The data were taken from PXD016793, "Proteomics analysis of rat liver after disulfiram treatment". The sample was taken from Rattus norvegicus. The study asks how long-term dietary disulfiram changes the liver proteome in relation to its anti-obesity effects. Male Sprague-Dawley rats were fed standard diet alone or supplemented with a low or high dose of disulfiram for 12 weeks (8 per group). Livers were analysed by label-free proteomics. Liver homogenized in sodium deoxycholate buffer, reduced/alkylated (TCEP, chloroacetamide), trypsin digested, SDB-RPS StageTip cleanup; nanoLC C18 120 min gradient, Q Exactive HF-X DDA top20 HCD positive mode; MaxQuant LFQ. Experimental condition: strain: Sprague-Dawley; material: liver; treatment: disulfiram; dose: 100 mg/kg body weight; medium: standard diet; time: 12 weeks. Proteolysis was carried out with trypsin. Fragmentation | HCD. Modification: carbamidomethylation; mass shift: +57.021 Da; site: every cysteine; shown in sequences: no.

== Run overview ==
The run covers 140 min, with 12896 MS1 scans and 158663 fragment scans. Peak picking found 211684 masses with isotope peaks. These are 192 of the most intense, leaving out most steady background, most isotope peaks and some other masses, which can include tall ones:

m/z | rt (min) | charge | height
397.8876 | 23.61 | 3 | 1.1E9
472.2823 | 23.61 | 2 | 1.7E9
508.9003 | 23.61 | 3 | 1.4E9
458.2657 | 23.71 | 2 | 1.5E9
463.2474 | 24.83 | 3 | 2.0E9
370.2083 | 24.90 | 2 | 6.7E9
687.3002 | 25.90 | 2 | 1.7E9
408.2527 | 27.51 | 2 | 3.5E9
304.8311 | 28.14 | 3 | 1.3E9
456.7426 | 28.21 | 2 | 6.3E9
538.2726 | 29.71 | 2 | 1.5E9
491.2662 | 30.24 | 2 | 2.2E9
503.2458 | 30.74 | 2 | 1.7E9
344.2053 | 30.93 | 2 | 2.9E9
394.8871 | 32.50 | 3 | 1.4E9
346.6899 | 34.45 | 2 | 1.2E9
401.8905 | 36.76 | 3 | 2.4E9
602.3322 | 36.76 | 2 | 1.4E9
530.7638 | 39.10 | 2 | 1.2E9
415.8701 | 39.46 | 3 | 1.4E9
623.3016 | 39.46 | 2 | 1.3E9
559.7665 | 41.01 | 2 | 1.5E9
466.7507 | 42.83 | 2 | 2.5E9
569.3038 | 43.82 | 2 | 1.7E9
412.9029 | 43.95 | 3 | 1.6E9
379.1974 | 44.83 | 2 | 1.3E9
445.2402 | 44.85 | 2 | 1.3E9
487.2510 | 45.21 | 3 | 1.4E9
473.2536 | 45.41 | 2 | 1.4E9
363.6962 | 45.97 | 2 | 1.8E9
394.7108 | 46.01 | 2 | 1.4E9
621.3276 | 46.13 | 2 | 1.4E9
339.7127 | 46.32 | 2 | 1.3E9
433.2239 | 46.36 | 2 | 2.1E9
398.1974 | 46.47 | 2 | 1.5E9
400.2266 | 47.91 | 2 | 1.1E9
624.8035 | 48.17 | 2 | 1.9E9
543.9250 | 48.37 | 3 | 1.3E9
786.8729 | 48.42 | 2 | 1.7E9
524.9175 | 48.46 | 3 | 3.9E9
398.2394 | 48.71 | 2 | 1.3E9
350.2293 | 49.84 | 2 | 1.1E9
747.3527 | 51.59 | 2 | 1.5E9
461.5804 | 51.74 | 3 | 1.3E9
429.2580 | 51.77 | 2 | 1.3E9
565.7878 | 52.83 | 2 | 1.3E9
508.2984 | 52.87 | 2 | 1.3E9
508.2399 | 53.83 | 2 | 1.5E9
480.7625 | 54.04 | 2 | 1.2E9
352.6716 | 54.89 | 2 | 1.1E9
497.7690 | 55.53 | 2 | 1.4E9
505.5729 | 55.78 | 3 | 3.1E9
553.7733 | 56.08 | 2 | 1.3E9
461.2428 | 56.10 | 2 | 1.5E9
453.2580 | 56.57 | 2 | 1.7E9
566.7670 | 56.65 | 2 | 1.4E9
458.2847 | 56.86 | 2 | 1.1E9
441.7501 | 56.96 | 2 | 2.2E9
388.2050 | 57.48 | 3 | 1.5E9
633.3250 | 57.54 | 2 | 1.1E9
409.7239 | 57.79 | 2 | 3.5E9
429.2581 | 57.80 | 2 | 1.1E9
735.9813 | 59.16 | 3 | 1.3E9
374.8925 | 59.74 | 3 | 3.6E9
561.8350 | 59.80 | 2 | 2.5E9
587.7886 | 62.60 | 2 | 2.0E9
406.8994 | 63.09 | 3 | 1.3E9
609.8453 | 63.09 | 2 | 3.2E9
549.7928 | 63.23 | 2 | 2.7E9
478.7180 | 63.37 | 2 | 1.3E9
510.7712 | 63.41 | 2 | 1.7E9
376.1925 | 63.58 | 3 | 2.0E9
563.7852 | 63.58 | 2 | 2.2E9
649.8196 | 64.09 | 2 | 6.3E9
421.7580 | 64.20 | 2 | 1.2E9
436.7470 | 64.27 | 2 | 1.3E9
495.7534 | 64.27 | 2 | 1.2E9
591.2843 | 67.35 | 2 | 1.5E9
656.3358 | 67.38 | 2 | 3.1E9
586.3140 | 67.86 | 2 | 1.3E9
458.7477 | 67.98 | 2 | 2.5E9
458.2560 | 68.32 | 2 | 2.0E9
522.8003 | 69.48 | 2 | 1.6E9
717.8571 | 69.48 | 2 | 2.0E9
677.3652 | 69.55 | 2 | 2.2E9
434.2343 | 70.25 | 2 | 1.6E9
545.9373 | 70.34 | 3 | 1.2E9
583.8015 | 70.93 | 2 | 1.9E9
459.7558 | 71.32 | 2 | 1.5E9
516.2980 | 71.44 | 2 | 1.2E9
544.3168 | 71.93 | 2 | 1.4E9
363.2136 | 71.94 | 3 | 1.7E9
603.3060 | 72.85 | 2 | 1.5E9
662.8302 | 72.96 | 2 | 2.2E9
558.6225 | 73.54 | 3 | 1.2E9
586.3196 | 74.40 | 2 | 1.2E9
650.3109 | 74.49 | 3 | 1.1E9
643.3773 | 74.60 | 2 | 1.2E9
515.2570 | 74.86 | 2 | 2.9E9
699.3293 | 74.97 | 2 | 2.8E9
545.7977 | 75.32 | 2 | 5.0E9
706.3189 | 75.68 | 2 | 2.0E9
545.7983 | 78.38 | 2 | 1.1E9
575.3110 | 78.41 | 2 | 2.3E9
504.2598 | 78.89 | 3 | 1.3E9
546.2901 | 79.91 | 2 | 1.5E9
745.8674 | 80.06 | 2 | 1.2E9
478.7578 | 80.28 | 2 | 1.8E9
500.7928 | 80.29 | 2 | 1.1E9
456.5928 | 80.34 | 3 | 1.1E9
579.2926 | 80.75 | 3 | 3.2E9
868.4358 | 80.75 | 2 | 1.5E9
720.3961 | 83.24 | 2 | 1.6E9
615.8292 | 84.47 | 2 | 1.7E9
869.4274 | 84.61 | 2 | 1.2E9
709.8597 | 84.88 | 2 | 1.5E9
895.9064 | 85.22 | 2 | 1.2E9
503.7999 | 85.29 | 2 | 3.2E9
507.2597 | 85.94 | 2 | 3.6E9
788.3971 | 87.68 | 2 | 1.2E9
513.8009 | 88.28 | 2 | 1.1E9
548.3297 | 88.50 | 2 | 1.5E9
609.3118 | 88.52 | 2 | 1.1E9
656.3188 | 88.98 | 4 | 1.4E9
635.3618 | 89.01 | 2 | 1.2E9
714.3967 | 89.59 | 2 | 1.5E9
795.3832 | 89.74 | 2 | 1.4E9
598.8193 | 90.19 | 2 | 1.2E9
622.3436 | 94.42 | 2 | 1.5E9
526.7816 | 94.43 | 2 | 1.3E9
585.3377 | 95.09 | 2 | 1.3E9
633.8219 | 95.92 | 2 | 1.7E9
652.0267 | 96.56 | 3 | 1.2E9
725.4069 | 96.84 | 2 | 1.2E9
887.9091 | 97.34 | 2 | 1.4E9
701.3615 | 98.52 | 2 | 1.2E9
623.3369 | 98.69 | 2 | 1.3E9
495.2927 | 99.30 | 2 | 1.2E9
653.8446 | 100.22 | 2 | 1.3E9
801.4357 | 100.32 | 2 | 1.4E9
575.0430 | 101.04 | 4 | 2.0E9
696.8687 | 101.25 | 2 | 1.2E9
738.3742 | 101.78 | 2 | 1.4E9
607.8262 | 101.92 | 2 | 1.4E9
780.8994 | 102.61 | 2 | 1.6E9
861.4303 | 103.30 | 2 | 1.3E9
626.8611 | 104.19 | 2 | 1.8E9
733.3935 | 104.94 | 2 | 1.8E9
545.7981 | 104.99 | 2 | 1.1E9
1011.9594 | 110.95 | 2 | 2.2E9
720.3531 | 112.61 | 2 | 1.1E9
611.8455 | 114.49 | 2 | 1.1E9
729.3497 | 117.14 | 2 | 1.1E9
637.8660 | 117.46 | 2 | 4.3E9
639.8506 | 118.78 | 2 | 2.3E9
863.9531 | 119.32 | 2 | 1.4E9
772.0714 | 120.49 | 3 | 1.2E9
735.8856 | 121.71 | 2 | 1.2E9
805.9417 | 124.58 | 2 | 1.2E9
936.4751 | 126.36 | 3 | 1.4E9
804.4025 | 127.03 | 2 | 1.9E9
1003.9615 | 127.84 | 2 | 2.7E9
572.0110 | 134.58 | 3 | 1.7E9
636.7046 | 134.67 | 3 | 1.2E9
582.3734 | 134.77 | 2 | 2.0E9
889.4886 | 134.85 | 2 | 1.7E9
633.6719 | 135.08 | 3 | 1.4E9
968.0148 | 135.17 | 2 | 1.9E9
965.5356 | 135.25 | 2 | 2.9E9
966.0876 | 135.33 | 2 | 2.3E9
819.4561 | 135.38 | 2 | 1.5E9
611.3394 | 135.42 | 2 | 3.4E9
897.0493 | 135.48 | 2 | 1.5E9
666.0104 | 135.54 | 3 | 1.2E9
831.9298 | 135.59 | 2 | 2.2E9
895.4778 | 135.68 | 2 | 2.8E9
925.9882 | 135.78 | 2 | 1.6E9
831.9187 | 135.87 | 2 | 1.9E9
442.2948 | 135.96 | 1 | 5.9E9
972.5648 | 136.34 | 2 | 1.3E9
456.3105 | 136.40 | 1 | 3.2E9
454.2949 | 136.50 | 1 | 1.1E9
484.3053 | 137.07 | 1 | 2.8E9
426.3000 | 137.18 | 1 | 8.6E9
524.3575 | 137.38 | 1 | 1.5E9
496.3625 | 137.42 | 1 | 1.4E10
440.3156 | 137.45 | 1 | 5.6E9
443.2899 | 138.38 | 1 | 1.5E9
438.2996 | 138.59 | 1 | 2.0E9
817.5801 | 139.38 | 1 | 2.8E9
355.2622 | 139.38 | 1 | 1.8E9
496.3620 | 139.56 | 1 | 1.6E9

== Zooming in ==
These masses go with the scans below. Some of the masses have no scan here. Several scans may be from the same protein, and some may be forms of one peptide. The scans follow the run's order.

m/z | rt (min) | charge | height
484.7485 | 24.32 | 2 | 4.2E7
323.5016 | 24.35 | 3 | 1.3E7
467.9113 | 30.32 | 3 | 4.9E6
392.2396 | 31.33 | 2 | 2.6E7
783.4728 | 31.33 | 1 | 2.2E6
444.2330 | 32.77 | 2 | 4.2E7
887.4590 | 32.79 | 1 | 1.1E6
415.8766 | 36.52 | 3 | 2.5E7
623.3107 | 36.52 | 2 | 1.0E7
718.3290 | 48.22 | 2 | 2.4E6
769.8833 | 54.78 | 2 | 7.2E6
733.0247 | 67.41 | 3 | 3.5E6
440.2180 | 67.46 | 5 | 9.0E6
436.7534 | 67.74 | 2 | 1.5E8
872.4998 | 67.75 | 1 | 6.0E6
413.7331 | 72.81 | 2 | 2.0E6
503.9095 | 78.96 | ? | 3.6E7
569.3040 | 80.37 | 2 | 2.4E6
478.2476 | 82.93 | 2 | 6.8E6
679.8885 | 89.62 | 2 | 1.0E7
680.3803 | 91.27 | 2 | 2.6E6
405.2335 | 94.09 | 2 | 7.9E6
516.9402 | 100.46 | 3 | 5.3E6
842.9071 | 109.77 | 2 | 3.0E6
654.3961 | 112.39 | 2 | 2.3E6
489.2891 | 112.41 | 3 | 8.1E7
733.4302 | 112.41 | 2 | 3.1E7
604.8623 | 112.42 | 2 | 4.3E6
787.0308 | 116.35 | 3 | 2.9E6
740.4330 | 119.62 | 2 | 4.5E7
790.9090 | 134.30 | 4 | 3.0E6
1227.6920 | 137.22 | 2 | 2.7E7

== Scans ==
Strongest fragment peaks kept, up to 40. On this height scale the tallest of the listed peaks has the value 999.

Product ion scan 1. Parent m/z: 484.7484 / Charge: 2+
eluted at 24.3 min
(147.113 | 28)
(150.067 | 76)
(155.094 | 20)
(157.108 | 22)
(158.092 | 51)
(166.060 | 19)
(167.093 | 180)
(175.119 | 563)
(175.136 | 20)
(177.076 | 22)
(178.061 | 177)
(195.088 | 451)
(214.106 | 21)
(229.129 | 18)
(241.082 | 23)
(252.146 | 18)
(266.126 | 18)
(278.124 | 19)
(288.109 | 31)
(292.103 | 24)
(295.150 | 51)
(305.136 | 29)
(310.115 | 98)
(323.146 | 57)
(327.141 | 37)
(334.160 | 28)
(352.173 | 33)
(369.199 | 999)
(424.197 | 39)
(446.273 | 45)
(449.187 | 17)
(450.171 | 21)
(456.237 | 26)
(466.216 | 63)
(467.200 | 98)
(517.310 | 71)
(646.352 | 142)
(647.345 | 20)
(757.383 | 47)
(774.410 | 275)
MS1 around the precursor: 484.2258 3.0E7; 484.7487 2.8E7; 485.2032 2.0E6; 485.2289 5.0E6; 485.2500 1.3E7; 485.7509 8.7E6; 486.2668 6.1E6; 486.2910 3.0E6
Fragment assignments: 157.108 y1-H2O, 158.092 y1-NH3, 167.093 a2, 175.119 y1, 177.076 b2-H2O, 195.088 b2, 229.129 y2-NH3, 266.126 internal HQ, 295.150 a3, 305.136 b3-H2O, 323.146 b3, 446.273 y4, 456.237 y8²⁺, 517.310 y5, 646.352 y6, 757.383 y7-NH3, 774.410 y7
Possible sequences:
1. GHQEASLAR (0.99)
From: Emopamil binding protein-like (Predicted), isoform CRA_a (Ebpl, A6K6B7)

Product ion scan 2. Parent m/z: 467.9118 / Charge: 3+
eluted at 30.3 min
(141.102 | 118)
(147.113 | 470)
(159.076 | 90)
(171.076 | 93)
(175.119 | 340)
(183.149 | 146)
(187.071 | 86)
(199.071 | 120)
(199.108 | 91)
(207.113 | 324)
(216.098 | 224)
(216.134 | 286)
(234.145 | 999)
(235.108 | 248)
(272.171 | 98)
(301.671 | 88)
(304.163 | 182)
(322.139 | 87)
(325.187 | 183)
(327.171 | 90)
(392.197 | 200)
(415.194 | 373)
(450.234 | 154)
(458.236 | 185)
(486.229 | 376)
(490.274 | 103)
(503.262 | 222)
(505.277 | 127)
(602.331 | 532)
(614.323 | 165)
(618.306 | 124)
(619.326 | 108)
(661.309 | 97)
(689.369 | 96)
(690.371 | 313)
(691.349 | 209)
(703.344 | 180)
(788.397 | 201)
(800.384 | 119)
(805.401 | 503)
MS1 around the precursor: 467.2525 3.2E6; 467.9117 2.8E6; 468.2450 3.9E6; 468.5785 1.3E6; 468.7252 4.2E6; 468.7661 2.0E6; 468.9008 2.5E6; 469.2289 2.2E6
Fragment assignments: 147.113 y1, 235.108 b4-NH3²⁺, 301.671 y5²⁺, 325.187 internal PIN, 327.171 b6-H2O²⁺, 392.197 y3, 415.194 b3, 450.234 y8-NH3²⁺, 458.236 a4, 486.229 b4, 505.277 y4, 602.331 y5, 614.323 b5, 788.397 y7, 800.384 b7
Possible sequences:
1. REEAKGEPINMK (0.99)
From: Cytochrome P450 3A18 (Cyp3a18, Q64581)

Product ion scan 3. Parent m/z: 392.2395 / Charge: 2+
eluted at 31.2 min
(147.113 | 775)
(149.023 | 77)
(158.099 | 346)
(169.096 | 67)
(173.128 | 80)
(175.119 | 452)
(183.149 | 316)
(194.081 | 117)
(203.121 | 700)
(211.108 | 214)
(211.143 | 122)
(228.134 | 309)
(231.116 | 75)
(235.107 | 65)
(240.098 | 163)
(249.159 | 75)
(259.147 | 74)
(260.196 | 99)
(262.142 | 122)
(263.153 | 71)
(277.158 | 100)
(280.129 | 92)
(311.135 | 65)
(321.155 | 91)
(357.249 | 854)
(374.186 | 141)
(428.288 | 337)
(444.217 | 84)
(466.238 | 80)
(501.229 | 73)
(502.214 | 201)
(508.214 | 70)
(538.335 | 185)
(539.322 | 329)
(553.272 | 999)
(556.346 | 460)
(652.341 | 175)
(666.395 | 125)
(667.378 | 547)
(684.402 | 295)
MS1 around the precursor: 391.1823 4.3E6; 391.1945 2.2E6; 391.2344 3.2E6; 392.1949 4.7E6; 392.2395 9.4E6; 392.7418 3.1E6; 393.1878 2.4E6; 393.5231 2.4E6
Fragment assignments: 147.113 y1, 169.096 internal AP, 183.149 internal PI-CO, 211.108 b2-NH3, 211.143 internal PI, 228.134 b2, 260.196 y2, 357.249 y3, 428.288 y4, 539.322 y5-NH3, 556.346 y5, 667.378 y6-NH3, 684.402 y6
Possible sequences:
1. VQQAPIK (0.99)
From: Guanidinoacetate N-methyltransferase (Gamt, P10868)

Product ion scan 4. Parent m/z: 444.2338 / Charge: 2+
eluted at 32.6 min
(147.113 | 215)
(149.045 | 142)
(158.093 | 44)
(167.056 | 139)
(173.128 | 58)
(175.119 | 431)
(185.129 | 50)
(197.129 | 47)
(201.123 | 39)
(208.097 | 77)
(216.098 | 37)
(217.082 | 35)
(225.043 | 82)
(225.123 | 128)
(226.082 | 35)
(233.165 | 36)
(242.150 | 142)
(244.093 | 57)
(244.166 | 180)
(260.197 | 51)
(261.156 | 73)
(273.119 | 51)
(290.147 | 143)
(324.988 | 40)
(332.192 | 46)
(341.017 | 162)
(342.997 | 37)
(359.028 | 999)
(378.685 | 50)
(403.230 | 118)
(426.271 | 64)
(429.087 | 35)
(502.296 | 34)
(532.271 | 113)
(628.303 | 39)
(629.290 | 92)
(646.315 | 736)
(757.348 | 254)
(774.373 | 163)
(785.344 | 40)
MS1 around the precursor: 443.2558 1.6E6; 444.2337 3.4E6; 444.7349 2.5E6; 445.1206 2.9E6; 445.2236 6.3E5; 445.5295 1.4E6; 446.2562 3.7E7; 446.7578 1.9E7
Fragment assignments: 158.093 y1-NH3, 175.119 y1, 216.098 internal NE-CO, 225.123 b2-NH3, 226.082 internal NE-H2O, 242.150 b2, 244.093 internal NE, 273.119 y2-NH3, 290.147 y2, 378.685 y6-H2O²⁺, 403.230 y3, 532.271 y4, 628.303 y5-H2O, 629.290 y5-NH3, 646.315 y5, 757.348 y6-NH3, 774.373 y6
Possible sequences:
1. LQNEIDR (0.99)
From: Cytochrome P450 3A18 (Cyp3a18, Q64581)

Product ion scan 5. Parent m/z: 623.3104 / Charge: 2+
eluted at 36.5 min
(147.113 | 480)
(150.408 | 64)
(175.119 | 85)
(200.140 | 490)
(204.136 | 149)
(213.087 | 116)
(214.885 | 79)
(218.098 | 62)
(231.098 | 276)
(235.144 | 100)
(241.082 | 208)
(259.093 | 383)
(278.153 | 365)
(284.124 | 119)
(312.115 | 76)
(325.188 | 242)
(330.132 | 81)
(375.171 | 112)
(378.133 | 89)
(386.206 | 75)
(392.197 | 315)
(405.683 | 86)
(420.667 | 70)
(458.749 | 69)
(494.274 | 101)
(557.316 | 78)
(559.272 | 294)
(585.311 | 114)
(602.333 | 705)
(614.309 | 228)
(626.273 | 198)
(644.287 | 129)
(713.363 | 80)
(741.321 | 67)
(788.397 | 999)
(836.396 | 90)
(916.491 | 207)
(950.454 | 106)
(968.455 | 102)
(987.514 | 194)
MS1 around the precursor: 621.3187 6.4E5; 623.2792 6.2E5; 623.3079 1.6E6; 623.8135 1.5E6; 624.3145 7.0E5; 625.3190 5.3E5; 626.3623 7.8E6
Relative to scan 2, the neutral mass is about 156.11 Da lighter. Shared peaks include scan 2's y1, y3, y5 and y7. Moved by the same mass: that scan's b3 to 259.093 (b2 here), b7 to 644.287 (b6 here).
Fragment assignments: 147.113 y1, 200.140 internal AK, 231.098 a2, 241.082 b2-H2O, 259.093 b2, 278.153 y2, 284.124 internal GEP, 312.115 b3-H2O, 325.188 internal PIN, 330.132 b3, 375.171 y3-NH3, 386.206 internal EAKG, 392.197 y3, 458.749 y8²⁺, 494.274 y9²⁺, 585.311 y5-NH3, 602.333 y5, 614.309 prec-H2O²⁺, 626.273 b6-H2O, 644.287 b6, 713.363 y6-H2O, 788.397 y7, 916.491 y8, 950.454 b9-H2O, 968.455 b9, 987.514 y9
Possible sequences:
1. EEAKGEPINMK (0.99)
From: Cytochrome P450 3A18 (Cyp3a18, Q64581)

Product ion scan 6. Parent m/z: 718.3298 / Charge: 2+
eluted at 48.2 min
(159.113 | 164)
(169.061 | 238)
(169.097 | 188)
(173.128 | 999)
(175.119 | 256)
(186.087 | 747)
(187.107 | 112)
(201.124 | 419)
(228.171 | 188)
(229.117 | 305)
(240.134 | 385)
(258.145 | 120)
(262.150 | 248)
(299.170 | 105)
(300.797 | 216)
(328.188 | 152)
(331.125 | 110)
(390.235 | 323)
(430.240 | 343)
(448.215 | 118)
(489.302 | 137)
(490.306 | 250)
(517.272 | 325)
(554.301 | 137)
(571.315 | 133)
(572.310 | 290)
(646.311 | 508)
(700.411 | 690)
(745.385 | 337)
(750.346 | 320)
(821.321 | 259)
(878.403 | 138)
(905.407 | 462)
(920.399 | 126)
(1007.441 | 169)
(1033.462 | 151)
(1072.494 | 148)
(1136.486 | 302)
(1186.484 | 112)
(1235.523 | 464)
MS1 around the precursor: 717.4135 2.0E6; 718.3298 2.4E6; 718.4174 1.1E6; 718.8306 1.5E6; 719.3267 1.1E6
Fragment assignments: 173.128 a2, 175.119 y1, 201.124 b2, 331.125 internal SDQ, 430.240 y4, 517.272 y5, 646.311 y6, 745.385 y7, 905.407 y8, 1033.462 y9, 1186.484 b11-H2O, 1235.523 y11
Possible sequences:
1. SISDQCVESPTGR (0.99)
From: Sphingomyelin phosphodiesterase 4 (Smpd4, A0A8I6B4V4)

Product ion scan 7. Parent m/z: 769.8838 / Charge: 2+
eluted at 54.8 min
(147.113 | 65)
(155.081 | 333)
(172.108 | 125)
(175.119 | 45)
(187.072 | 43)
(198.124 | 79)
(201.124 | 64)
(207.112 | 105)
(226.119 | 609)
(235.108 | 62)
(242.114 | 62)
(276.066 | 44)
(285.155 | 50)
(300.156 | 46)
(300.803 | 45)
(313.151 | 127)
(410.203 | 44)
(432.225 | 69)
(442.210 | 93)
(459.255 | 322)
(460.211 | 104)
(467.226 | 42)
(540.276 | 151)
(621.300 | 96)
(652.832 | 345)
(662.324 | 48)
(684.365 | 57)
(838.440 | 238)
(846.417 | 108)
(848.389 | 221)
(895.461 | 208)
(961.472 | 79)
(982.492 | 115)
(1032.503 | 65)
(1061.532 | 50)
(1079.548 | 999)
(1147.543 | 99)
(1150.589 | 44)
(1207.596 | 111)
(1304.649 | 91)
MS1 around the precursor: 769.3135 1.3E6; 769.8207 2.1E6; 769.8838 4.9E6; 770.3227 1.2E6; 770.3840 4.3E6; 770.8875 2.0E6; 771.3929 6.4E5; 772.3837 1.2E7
Fragment assignments: 147.113 y1, 155.081 internal PG, 198.124 internal PQ-CO, 207.112 a2, 226.119 internal PQ, 235.108 b2, 242.114 internal SPG, 313.151 internal QPS, 410.203 internal PQPS, 442.210 b5-H2O, 459.255 y4, 467.226 internal PGAPSG, 540.276 y11²⁺, 652.832 y14²⁺, 684.365 y6, 838.440 y8, 895.461 y9, 982.492 y10, 1061.532 y11-H2O, 1079.548 y11, 1150.589 y12, 1207.596 y13, 1304.649 y14
Possible sequences:
1. FSPGAPSGPGPQPSQK (0.99)
From: Zyxin (Zyx, D4A7U1)

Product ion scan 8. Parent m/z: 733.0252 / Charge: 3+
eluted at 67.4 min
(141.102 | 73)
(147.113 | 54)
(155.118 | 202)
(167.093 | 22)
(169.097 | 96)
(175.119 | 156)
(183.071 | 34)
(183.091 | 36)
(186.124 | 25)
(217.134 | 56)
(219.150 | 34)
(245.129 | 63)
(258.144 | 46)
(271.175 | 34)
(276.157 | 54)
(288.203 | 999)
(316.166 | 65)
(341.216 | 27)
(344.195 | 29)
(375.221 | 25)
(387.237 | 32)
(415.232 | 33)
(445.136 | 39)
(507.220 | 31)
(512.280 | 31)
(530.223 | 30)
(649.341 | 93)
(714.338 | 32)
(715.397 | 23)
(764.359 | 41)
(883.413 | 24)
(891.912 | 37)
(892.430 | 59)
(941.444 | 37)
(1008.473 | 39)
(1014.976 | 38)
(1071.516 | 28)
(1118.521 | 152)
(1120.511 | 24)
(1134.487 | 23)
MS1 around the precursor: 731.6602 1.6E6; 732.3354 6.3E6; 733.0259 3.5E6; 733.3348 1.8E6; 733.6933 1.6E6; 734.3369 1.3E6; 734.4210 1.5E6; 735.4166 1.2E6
Fragment assignments: 141.102 a2, 147.113 y1, 169.097 b2, 258.144 y2-H2O, 276.157 y2, 316.166 b3, 344.195 internal PFV, 375.221 y3, 387.237 a4, 415.232 b4, 512.280 y4, 649.341 y5, 764.359 y6, 883.413 y7-H2O, 891.912 y15²⁺, 941.444 y16²⁺, 1014.976 y17²⁺, 1071.516 y9
Possible sequences:
1. APFVCSVVHEGLHN[Deamidated]HHVEK (0.98)
From: Ig gamma-2B chain C region (Igh-1a, P20761)

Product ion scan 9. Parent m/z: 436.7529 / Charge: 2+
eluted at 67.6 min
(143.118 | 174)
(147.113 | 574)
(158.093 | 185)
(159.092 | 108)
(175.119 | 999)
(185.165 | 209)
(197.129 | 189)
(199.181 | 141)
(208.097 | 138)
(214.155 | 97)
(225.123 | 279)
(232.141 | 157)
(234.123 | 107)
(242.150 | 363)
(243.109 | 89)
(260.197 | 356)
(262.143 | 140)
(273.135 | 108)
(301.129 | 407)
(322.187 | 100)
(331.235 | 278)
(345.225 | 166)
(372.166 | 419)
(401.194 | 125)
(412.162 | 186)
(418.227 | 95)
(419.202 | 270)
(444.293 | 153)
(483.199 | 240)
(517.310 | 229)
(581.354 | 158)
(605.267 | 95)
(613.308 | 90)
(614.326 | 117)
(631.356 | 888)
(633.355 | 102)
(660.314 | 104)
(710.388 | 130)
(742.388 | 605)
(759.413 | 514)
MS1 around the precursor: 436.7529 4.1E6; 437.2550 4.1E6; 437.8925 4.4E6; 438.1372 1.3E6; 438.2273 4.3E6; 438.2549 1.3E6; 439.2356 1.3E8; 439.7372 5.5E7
Fragment assignments: 147.113 y1, 159.092 imm. W, 214.155 a2, 225.123 b2-NH3, 242.150 b2, 243.109 internal QN, 260.197 y2, 273.135 internal NW-CO, 301.129 internal NW, 331.235 y3, 372.166 internal NWA, 517.310 y4, 613.308 b5, 614.326 y5-NH3, 631.356 y5, 742.388 y6-NH3, 759.413 y6
Possible sequences:
1. LQNWALK (0.99)
From: Guanidinoacetate N-methyltransferase (Gamt, P10868)

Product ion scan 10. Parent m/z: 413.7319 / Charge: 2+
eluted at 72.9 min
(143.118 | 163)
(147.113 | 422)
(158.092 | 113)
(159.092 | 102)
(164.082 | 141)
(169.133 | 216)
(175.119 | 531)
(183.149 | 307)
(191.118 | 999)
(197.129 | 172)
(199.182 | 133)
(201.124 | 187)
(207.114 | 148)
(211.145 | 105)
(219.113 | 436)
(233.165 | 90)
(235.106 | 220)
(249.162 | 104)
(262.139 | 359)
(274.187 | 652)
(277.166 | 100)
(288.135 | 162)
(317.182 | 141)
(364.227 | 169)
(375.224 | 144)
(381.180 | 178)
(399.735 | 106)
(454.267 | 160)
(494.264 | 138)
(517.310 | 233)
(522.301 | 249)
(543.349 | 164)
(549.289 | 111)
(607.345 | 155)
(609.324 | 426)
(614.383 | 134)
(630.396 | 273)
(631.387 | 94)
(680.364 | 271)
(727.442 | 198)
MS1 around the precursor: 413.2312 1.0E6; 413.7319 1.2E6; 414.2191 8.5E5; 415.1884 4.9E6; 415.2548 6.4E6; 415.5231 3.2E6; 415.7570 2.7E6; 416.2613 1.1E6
Fragment assignments: 147.113 y1, 191.118 a2, 219.113 b2, 317.182 y3-CH4SO, 381.180 y3, 494.264 y4, 543.349 y5-CH4SO, 607.345 y5
Possible sequences:
1. FALISM[Oxidation]K isolated at M+1 (0.98)
From: Cytochrome P450 3A18 (Cyp3a18, Q64581)

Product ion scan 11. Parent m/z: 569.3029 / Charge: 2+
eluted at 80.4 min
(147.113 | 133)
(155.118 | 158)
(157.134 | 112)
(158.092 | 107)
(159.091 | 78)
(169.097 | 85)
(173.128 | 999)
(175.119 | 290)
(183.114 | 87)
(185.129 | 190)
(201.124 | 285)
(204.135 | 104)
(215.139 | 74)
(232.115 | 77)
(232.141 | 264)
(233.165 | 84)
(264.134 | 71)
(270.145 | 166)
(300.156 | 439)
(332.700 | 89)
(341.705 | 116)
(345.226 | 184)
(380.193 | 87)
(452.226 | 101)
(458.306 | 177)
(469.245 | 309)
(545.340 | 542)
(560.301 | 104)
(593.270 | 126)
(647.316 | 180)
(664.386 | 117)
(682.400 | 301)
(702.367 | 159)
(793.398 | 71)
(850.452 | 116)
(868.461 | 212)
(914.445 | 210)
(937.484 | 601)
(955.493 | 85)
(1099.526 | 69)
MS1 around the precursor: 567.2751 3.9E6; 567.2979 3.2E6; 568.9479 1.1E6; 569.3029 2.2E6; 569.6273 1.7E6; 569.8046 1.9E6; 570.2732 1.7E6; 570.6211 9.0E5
Fragment assignments: 158.092 y1-NH3, 175.119 y1, 232.141 y2, 270.145 b2, 300.156 internal LEG, 332.700 y6-H2O²⁺, 341.705 y6²⁺, 345.226 y3, 545.340 y5, 560.301 prec-H2O²⁺, 593.270 b5, 664.386 y6-H2O, 682.400 y6, 850.452 y8-H2O, 868.461 y8
Possible sequences:
1. [Formyl]-QLEGHLSLGR (0.85)
From: Peroxisomal biogenesis factor 11 beta (Pex11b, Q4KM24)

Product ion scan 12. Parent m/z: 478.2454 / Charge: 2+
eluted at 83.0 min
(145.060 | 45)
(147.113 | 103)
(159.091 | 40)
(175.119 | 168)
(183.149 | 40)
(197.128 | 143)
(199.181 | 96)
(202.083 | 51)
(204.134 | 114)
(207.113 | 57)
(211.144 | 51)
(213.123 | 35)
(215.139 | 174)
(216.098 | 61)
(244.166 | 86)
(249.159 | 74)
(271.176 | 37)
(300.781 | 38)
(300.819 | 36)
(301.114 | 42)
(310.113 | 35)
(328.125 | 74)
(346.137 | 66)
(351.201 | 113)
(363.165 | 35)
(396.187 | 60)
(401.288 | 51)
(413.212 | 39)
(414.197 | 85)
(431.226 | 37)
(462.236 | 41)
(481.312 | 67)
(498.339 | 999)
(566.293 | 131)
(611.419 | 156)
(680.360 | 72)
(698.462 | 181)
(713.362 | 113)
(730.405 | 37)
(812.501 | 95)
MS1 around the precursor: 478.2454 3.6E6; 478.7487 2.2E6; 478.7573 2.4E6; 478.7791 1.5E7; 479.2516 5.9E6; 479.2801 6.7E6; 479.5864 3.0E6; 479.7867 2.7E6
Fragment assignments: 147.113 y1, 204.134 y2, 215.139 a2, 351.201 y3, 462.236 y4-NH3, 566.293 y5, 713.362 y6
Possible sequences:
1. ELFSQFGK (0.85)
From: Polyadenylate-binding protein (Pabpc4, G3V9N0)

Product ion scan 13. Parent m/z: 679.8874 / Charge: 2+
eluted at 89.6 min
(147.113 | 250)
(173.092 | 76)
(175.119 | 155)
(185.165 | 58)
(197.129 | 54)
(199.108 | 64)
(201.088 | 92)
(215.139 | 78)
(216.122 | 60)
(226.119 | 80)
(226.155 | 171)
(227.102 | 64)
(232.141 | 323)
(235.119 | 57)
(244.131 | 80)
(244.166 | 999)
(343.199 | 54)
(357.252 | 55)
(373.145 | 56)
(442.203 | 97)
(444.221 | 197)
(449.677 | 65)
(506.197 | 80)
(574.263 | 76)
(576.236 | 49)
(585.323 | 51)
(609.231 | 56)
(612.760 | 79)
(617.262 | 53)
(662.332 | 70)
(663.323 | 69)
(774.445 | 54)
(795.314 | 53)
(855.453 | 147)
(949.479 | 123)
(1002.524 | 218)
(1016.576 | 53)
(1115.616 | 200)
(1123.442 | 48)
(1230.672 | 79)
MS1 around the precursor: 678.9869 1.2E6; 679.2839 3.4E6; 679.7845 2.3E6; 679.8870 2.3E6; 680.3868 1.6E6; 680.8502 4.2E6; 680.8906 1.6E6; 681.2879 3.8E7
Fragment assignments: 147.113 y1, 226.119 b2-H2O, 226.155 y2-H2O, 227.102 b2-NH3, 244.131 b2, 244.166 y2, 343.199 b3, 357.252 y3, 585.323 b5, 774.445 y7, 855.453 b8, 1002.524 b9, 1016.576 y9, 1115.616 b10, 1230.672 y11
Possible sequences:
1. KDVEINGVFIPK (0.99)
From: Cytochrome P450 3A18 (Cyp3a18, Q64581)

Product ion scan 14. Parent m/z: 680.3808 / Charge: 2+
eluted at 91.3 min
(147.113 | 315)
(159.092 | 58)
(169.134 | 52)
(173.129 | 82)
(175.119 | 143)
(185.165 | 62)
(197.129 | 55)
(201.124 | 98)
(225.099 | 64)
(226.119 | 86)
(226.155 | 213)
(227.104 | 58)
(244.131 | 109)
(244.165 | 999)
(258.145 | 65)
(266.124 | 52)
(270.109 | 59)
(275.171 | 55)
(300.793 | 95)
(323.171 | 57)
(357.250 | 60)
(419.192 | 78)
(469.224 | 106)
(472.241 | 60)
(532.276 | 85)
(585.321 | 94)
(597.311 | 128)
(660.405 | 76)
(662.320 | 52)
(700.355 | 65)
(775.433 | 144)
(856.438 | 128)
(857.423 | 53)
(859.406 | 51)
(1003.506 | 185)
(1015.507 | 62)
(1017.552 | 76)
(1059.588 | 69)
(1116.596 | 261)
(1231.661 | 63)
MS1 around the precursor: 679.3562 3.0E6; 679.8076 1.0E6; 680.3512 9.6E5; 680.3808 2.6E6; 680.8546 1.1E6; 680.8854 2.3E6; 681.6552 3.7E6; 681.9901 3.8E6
Against scan 13, the neutral mass is about 0.99 Da heavier. Recurring here: that scan's b2, b5, y1, y2 and y3. Shifted by that mass: that scan's b8 to 856.438, b9 to 1003.506, b10 to 1116.596, y7 to 775.433, y9 to 1017.552.
Fragment assignments: 147.113 y1, 226.119 b2-H2O, 226.155 y2-H2O, 227.104 b2-NH3, 244.131 b2, 244.165 y2, 357.250 y3, 419.192 internal N[Deamidated]GVF, 472.241 b4, 585.321 b5, 660.405 y6, 700.355 b6, 775.433 y7, 856.438 b8, 1003.506 b9, 1017.552 y9, 1116.596 b10, 1231.661 y11
Possible sequences:
1. KDVEIN[Deamidated]GVFIPK (0.99)
From: Cytochrome P450 3A18 (Cyp3a18, Q64581)

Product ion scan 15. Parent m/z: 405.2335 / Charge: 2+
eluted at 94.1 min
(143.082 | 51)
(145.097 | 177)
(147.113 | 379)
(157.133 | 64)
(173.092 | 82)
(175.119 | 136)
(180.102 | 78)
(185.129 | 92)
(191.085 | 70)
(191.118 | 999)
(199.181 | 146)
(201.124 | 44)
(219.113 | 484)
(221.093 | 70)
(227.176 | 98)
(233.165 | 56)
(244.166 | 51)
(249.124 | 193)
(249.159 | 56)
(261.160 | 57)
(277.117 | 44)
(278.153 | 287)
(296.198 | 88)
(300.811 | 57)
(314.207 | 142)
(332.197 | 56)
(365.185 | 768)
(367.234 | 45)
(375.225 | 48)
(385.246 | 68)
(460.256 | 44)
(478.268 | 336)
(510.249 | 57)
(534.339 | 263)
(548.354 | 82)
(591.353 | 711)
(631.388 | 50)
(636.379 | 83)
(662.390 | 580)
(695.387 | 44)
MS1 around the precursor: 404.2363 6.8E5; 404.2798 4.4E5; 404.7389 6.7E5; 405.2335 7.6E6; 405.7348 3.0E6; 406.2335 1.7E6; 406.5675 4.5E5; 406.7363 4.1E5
Fragment assignments: 147.113 y1, 157.133 internal AL-CO, 185.129 internal AL, 191.118 a2, 199.181 internal LI-CO, 201.124 internal IS, 219.113 b2, 227.176 internal LI, 278.153 y2, 296.198 internal LIS-H2O, 314.207 internal LIS, 332.197 b3, 365.185 y3, 385.246 internal ALIS, 460.256 y4-H2O, 478.268 y4, 591.353 y5, 662.390 y6
Possible sequences:
1. FALISMK (0.99)
From: Cytochrome P450 3A18 (Cyp3a18, Q64581)

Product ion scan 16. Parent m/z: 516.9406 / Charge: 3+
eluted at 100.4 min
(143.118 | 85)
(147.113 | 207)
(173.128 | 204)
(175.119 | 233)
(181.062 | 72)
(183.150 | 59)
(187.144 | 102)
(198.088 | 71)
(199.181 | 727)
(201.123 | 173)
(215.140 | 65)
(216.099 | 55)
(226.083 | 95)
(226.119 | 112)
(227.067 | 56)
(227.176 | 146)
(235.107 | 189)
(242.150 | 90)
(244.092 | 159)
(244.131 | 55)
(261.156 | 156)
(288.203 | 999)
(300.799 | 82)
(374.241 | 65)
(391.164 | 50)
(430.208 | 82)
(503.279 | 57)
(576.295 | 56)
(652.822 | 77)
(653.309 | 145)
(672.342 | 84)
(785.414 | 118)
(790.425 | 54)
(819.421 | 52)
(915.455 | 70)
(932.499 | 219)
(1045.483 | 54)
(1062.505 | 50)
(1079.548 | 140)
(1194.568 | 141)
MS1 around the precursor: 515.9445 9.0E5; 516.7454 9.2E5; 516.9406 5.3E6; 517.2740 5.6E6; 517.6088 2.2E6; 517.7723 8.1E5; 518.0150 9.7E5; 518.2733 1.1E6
Fragment assignments: 147.113 y1, 199.181 a2, 216.099 internal QD-CO, 227.176 b2, 242.150 internal LQ, 244.092 internal QD, 244.131 y2-NH3, 261.156 y2, 374.241 y3, 391.164 internal QDF, 430.208 internal FN[Ammonia-loss]GK, 503.279 y4, 652.822 y11-H2O²⁺, 653.309 y11-NH3²⁺, 785.414 y7, 915.455 y8-NH3, 932.499 y8, 1062.505 y9-NH3, 1079.548 y9, 1194.568 y10
Possible sequences:
1. LLQDFFN[Ammonia-loss]GKELNK (0.70)
From: Heat shock cognate 71 kDa protein (Hspa8, P63018) (or a close relative), if the peptide is right

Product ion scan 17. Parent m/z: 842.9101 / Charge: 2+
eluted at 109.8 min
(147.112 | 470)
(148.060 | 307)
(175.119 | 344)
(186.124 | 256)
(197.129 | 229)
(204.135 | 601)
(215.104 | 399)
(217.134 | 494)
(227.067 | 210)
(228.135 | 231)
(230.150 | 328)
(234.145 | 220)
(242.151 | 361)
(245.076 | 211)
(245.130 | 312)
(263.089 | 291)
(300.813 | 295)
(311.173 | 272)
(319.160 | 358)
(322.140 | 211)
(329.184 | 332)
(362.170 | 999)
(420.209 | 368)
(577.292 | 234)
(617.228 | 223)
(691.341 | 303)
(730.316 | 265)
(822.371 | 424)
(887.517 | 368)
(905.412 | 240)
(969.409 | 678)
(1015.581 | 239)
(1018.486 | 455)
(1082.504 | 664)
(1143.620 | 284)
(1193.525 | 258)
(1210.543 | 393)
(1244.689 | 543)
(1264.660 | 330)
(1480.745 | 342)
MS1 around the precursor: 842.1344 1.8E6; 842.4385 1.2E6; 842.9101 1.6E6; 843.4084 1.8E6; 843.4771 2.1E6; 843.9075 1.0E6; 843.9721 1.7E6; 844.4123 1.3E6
Fragment assignments: 147.112 y1, 215.104 b2, 234.145 y2, 362.170 b3, 577.292 y5, 691.341 y6, 822.371 y7, 905.412 y8-CH4SO, 969.409 y8, 1082.504 y9, 1193.525 y10-NH3, 1210.543 y10
Possible sequences:
1. VDFLQLM[Oxidation]MNTQNSK (0.95)
From: Cytochrome P450 3A18 (Cyp3a18, Q64581)

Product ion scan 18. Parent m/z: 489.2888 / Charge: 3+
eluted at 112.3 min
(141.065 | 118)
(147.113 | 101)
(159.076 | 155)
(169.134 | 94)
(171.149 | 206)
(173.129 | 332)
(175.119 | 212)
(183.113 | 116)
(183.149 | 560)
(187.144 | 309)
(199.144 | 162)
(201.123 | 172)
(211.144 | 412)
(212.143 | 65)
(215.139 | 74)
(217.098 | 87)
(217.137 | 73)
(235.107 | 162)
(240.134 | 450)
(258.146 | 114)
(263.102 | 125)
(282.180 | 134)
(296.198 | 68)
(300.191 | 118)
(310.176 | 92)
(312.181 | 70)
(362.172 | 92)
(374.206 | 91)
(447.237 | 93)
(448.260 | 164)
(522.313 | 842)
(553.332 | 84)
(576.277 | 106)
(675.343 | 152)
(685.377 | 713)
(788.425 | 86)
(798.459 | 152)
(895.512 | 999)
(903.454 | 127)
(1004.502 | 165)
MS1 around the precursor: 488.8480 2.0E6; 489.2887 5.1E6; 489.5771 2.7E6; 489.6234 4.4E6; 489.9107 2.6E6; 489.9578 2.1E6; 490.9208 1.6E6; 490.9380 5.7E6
Fragment assignments: 141.065 b2-H2O, 159.076 b2, 171.149 internal VV-CO, 173.129 internal TV-CO, 175.119 y1, 183.113 internal TV-H2O, 183.149 internal IP-CO, 187.144 internal TI-CO, 199.144 internal VV, 201.123 internal TV, 211.144 internal IP, 215.139 internal TI, 240.134 b3-H2O, 258.146 b3, 282.180 internal TVV-H2O, 300.191 internal TVV, 312.181 y2, 374.206 internal PIY, 448.260 y7²⁺, 522.313 y4, 553.332 b6-H2O, 685.377 y5, 798.459 y6, 895.512 y7
Possible sequences:
1. GTVVTIPIYPLHR (0.99)
From: Cytochrome P450 3A18 (Cyp3a18, Q64581)
Likely co-fragmented peptide: FDSLTDLVEHYK [z=3] - 147.113 y1, 263.102 b2, 310.176 y2, 447.237 y3, 576.277 y4, 675.343 y5, 788.425 y6, 903.454 y7, 1004.502 y8

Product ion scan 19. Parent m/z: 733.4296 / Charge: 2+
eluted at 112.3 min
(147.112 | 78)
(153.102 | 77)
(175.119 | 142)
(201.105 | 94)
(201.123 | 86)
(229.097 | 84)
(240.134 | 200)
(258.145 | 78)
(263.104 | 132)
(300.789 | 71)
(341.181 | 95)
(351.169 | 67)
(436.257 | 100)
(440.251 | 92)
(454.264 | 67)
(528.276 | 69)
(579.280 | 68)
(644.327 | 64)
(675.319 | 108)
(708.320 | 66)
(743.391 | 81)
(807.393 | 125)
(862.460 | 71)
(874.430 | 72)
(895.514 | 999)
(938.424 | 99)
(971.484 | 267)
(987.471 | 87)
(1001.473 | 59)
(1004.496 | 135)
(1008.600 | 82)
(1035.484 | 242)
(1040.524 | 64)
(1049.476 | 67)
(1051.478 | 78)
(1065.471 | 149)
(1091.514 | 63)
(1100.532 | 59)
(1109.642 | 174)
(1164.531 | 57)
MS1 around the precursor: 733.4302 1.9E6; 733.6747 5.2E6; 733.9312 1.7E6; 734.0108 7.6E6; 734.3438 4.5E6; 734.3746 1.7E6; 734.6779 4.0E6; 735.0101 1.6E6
Same neutral mass as scan 18, in a different charge state and at about the same time. Recurring here: scan 18's b3, y1 and y7.
Fragment assignments: 175.119 y1, 240.134 b3-H2O, 258.145 b3, 440.251 b5-H2O, 895.514 y7, 1008.600 y8, 1109.642 y9
Possible sequences:
1. GTVVTIPIYPLHR (0.90)
From: Cytochrome P450 3A18 (Cyp3a18, Q64581)

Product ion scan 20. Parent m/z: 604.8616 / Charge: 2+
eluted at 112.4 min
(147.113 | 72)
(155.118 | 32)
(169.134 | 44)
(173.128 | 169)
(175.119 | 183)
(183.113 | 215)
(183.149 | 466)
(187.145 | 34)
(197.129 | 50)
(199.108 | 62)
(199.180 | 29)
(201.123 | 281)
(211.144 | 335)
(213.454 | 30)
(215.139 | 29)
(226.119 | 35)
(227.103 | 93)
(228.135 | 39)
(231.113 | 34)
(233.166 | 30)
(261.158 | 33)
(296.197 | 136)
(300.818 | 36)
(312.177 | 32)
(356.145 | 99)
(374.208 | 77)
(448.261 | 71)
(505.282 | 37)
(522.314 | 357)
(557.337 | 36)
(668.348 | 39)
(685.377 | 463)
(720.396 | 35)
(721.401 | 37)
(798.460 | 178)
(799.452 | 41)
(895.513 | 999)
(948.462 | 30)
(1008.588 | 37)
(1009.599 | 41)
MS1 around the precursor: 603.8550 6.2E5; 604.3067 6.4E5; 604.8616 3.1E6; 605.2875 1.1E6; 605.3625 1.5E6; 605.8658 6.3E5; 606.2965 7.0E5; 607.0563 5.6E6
Against scan 18, this peptide measures about 257.14 Da lighter. The two peak together, so the shorter may have broken off the longer in the ion source. Shared peaks include that scan's y1, y2, y4, y5, y6, y7 and y7²⁺.
Fragment assignments: 173.128 a2, 175.119 y1, 183.113 b2-H2O, 183.149 internal IP-CO, 187.145 internal TI-CO, 197.129 internal TI-H2O, 201.123 b2, 211.144 internal IP, 215.139 internal TI, 296.197 b3-H2O, 312.177 y2, 374.208 internal PIY, 448.261 y7²⁺, 522.314 y4, 668.348 y5-NH3, 685.377 y5, 721.401 internal PIYPLH, 798.460 y6, 895.513 y7
Possible sequences:
1. VTIPIYPLHR (0.99)
From: Cytochrome P450 3A18 (Cyp3a18, Q64581)

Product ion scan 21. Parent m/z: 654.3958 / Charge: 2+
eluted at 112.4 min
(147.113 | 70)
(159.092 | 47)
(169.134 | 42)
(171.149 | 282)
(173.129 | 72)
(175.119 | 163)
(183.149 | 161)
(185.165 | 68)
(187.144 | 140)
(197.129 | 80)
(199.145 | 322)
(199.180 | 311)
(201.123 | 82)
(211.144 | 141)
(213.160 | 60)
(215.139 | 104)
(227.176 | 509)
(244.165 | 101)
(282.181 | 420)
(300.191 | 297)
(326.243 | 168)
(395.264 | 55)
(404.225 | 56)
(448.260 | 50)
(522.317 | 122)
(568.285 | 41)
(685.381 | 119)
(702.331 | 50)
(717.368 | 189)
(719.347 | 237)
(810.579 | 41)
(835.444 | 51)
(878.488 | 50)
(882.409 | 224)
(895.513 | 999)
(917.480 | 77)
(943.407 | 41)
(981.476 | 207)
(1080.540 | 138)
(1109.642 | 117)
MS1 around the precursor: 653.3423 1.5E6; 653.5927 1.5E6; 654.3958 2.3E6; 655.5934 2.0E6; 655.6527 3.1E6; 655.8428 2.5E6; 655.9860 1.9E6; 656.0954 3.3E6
Compared with scan 20, the neutral mass is about 99.07 Da heavier. The two peak together, so the shorter may have broken off the longer in the ion source. The peaks in common include that scan's y1, y4, y5, y7 and y7²⁺. Shifted by that mass: that scan's b2 to 300.191 (b3 here).
Fragment assignments: 171.149 a2, 173.129 internal VT-CO, 175.119 y1, 183.149 internal IP-CO, 187.144 internal TI-CO, 197.129 internal TI-H2O, 199.145 b2, 201.123 internal VT, 211.144 internal IP, 215.139 internal TI, 282.181 b3-H2O, 300.191 b3, 395.264 b4-H2O, 448.260 y7²⁺, 522.317 y4, 685.381 y5, 878.488 y7-NH3, 895.513 y7, 1109.642 y9
Possible sequences:
1. VVTIPIYPLHR (0.99)
From: Cytochrome P450 3A18 (Cyp3a18, Q64581)

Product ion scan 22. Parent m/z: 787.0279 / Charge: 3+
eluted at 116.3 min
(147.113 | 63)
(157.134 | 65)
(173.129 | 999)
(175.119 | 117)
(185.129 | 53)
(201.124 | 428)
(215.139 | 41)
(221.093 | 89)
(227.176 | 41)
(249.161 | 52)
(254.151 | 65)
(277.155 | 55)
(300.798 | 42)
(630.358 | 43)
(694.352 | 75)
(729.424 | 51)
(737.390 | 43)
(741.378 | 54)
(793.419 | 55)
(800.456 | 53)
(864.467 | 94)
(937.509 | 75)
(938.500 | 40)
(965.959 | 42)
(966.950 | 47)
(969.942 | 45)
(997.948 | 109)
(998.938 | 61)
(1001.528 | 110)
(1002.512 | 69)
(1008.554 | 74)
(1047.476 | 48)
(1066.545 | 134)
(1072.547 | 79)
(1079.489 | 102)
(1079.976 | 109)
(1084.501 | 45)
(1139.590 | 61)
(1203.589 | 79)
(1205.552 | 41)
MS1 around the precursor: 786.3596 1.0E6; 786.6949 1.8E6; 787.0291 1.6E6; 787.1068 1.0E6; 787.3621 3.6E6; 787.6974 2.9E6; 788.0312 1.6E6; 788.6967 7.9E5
Fragment assignments: 157.134 internal LA-CO, 173.129 a2, 175.119 y1, 185.129 internal LA, 201.124 b2, 221.093 internal YG, 630.358 y6-CH4SO, 694.352 y6, 729.424 y7-CH4SO, 793.419 y7, 800.456 y8-CH4SO, 864.467 y8, 997.948 y19²⁺, 1001.528 y9, 1008.554 y10-CH4SO, 1047.476 y20-CH4SO²⁺, 1072.547 y10, 1079.489 y20²⁺, 1203.589 y11
Possible sequences:
1. TVYGGGCSEMLMAHAVTM[Oxidation]LASR isolated at M+1 (0.90)
From: T-complex protein 1 subunit beta (Cct2, Q5XIM9)

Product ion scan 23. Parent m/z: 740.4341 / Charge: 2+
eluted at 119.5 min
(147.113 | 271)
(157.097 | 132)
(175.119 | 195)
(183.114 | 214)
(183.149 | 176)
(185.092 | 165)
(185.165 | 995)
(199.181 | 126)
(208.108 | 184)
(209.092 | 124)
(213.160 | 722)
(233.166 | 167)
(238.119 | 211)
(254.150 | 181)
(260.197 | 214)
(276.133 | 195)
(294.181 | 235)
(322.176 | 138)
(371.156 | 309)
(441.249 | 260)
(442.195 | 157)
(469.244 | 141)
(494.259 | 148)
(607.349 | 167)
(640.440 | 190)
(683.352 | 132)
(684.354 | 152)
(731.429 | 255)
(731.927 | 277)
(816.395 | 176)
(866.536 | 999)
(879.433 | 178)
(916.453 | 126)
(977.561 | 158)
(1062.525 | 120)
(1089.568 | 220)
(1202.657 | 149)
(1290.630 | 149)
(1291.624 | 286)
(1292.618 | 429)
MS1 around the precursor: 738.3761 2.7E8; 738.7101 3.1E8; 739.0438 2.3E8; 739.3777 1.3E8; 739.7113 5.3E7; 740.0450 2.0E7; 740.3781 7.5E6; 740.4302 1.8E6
Fragment assignments: 147.113 y1, 208.108 b2-H2O, 209.092 b2-NH3, 260.197 y2, 322.176 b3-NH3, 469.244 b4-NH3, 494.259 internal PEGPI, 607.349 internal PEGPII, 640.440 y6, 731.429 prec-H2O²⁺, 731.927 prec-NH3²⁺, 866.536 y8, 879.433 b8-H2O, 977.561 y9-NH3, 1089.568 b10-H2O, 1202.657 b11-H2O
Possible sequences:
1. QPIFQPEGPIILK (0.90)
From: Cytochrome P450 3A18 (Cyp3a18, Q64581)

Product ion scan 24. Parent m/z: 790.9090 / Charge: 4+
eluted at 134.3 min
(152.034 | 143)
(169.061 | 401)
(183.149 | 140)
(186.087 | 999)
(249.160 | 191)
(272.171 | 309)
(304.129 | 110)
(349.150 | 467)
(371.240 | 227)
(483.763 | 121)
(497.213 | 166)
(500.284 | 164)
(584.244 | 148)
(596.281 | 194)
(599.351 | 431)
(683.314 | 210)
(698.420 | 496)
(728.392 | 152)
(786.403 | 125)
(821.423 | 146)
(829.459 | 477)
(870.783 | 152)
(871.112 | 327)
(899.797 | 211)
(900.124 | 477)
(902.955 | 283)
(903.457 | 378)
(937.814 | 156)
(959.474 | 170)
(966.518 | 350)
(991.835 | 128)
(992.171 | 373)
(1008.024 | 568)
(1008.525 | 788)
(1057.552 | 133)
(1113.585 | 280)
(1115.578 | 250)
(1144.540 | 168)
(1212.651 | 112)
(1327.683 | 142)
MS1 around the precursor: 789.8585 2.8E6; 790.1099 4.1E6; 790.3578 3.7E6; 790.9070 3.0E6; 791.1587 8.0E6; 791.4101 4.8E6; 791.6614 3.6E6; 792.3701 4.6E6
Fragment assignments: none
Possible sequences: unidentified

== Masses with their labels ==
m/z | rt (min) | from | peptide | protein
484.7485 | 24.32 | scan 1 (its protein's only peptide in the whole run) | GHQEASLAR | Ebpl (rests on one peptide)
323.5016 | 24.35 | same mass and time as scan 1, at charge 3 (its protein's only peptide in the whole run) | GHQEASLAR | Ebpl (rests on one peptide)
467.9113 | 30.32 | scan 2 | REEAKGEPINMK | Cyp3a18
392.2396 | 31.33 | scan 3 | VQQAPIK | Gamt
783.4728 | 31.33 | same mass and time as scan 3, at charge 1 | VQQAPIK | Gamt
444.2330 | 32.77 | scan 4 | LQNEIDR | Cyp3a18
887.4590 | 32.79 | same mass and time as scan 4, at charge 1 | LQNEIDR | Cyp3a18
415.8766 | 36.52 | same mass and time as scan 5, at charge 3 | EEAKGEPINMK | Cyp3a18
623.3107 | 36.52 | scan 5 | EEAKGEPINMK | Cyp3a18
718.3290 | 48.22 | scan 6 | SISDQCVESPTGR | Smpd4
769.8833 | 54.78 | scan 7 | FSPGAPSGPGPQPSQK | Zyx
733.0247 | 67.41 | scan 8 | APFVCSVVHEGLHN[Deamidated]HHVEK | Igh-1a
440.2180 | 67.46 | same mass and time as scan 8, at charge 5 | APFVCSVVHEGLHN[Deamidated]HHVEK | Igh-1a
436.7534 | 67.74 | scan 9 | LQNWALK | Gamt
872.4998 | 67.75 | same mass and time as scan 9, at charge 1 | LQNWALK | Gamt
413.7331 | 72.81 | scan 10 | FALISM[Oxidation]K isolated at M+1 | Cyp3a18
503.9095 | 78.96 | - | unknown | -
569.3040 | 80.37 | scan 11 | [Formyl]-QLEGHLSLGR | Pex11b
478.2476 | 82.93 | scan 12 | ELFSQFGK | Pabpc4
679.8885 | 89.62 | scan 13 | KDVEINGVFIPK | Cyp3a18
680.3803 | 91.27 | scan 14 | KDVEIN[Deamidated]GVFIPK | Cyp3a18
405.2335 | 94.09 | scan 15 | FALISMK | Cyp3a18
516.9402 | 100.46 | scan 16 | LLQDFFN[Ammonia-loss]GKELNK (uncertain) | Hspa8 (or a close relative), if the peptide is right
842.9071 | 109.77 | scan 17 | VDFLQLM[Oxidation]MNTQNSK | Cyp3a18
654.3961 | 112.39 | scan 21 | VVTIPIYPLHR | Cyp3a18
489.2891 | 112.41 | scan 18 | GTVVTIPIYPLHR | Cyp3a18
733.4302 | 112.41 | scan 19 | GTVVTIPIYPLHR | Cyp3a18
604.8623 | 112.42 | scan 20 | VTIPIYPLHR | Cyp3a18
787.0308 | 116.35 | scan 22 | TVYGGGCSEMLMAHAVTM[Oxidation]LASR isolated at M+1 | Cct2
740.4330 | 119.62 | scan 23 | QPIFQPEGPIILK | Cyp3a18
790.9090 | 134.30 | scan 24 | unknown | -
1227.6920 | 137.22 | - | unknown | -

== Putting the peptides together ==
- Scans 2, 4, 5, 10, 13, 14, 15, 17, 18, 19, 20, 21 and 23: 10 peptides of Cytochrome P450 3A18 (Cyp3a18, Q64581). These scans cover residues 162-173, 269-282, 331-337, 379-403, 447-453 and 480-492 of its 497 residues.
- Scans 3 and 9: 2 peptides of Guanidinoacetate N-methyltransferase (Gamt, P10868). These scans cover residues 78-84 and 99-105 of its 236 residues.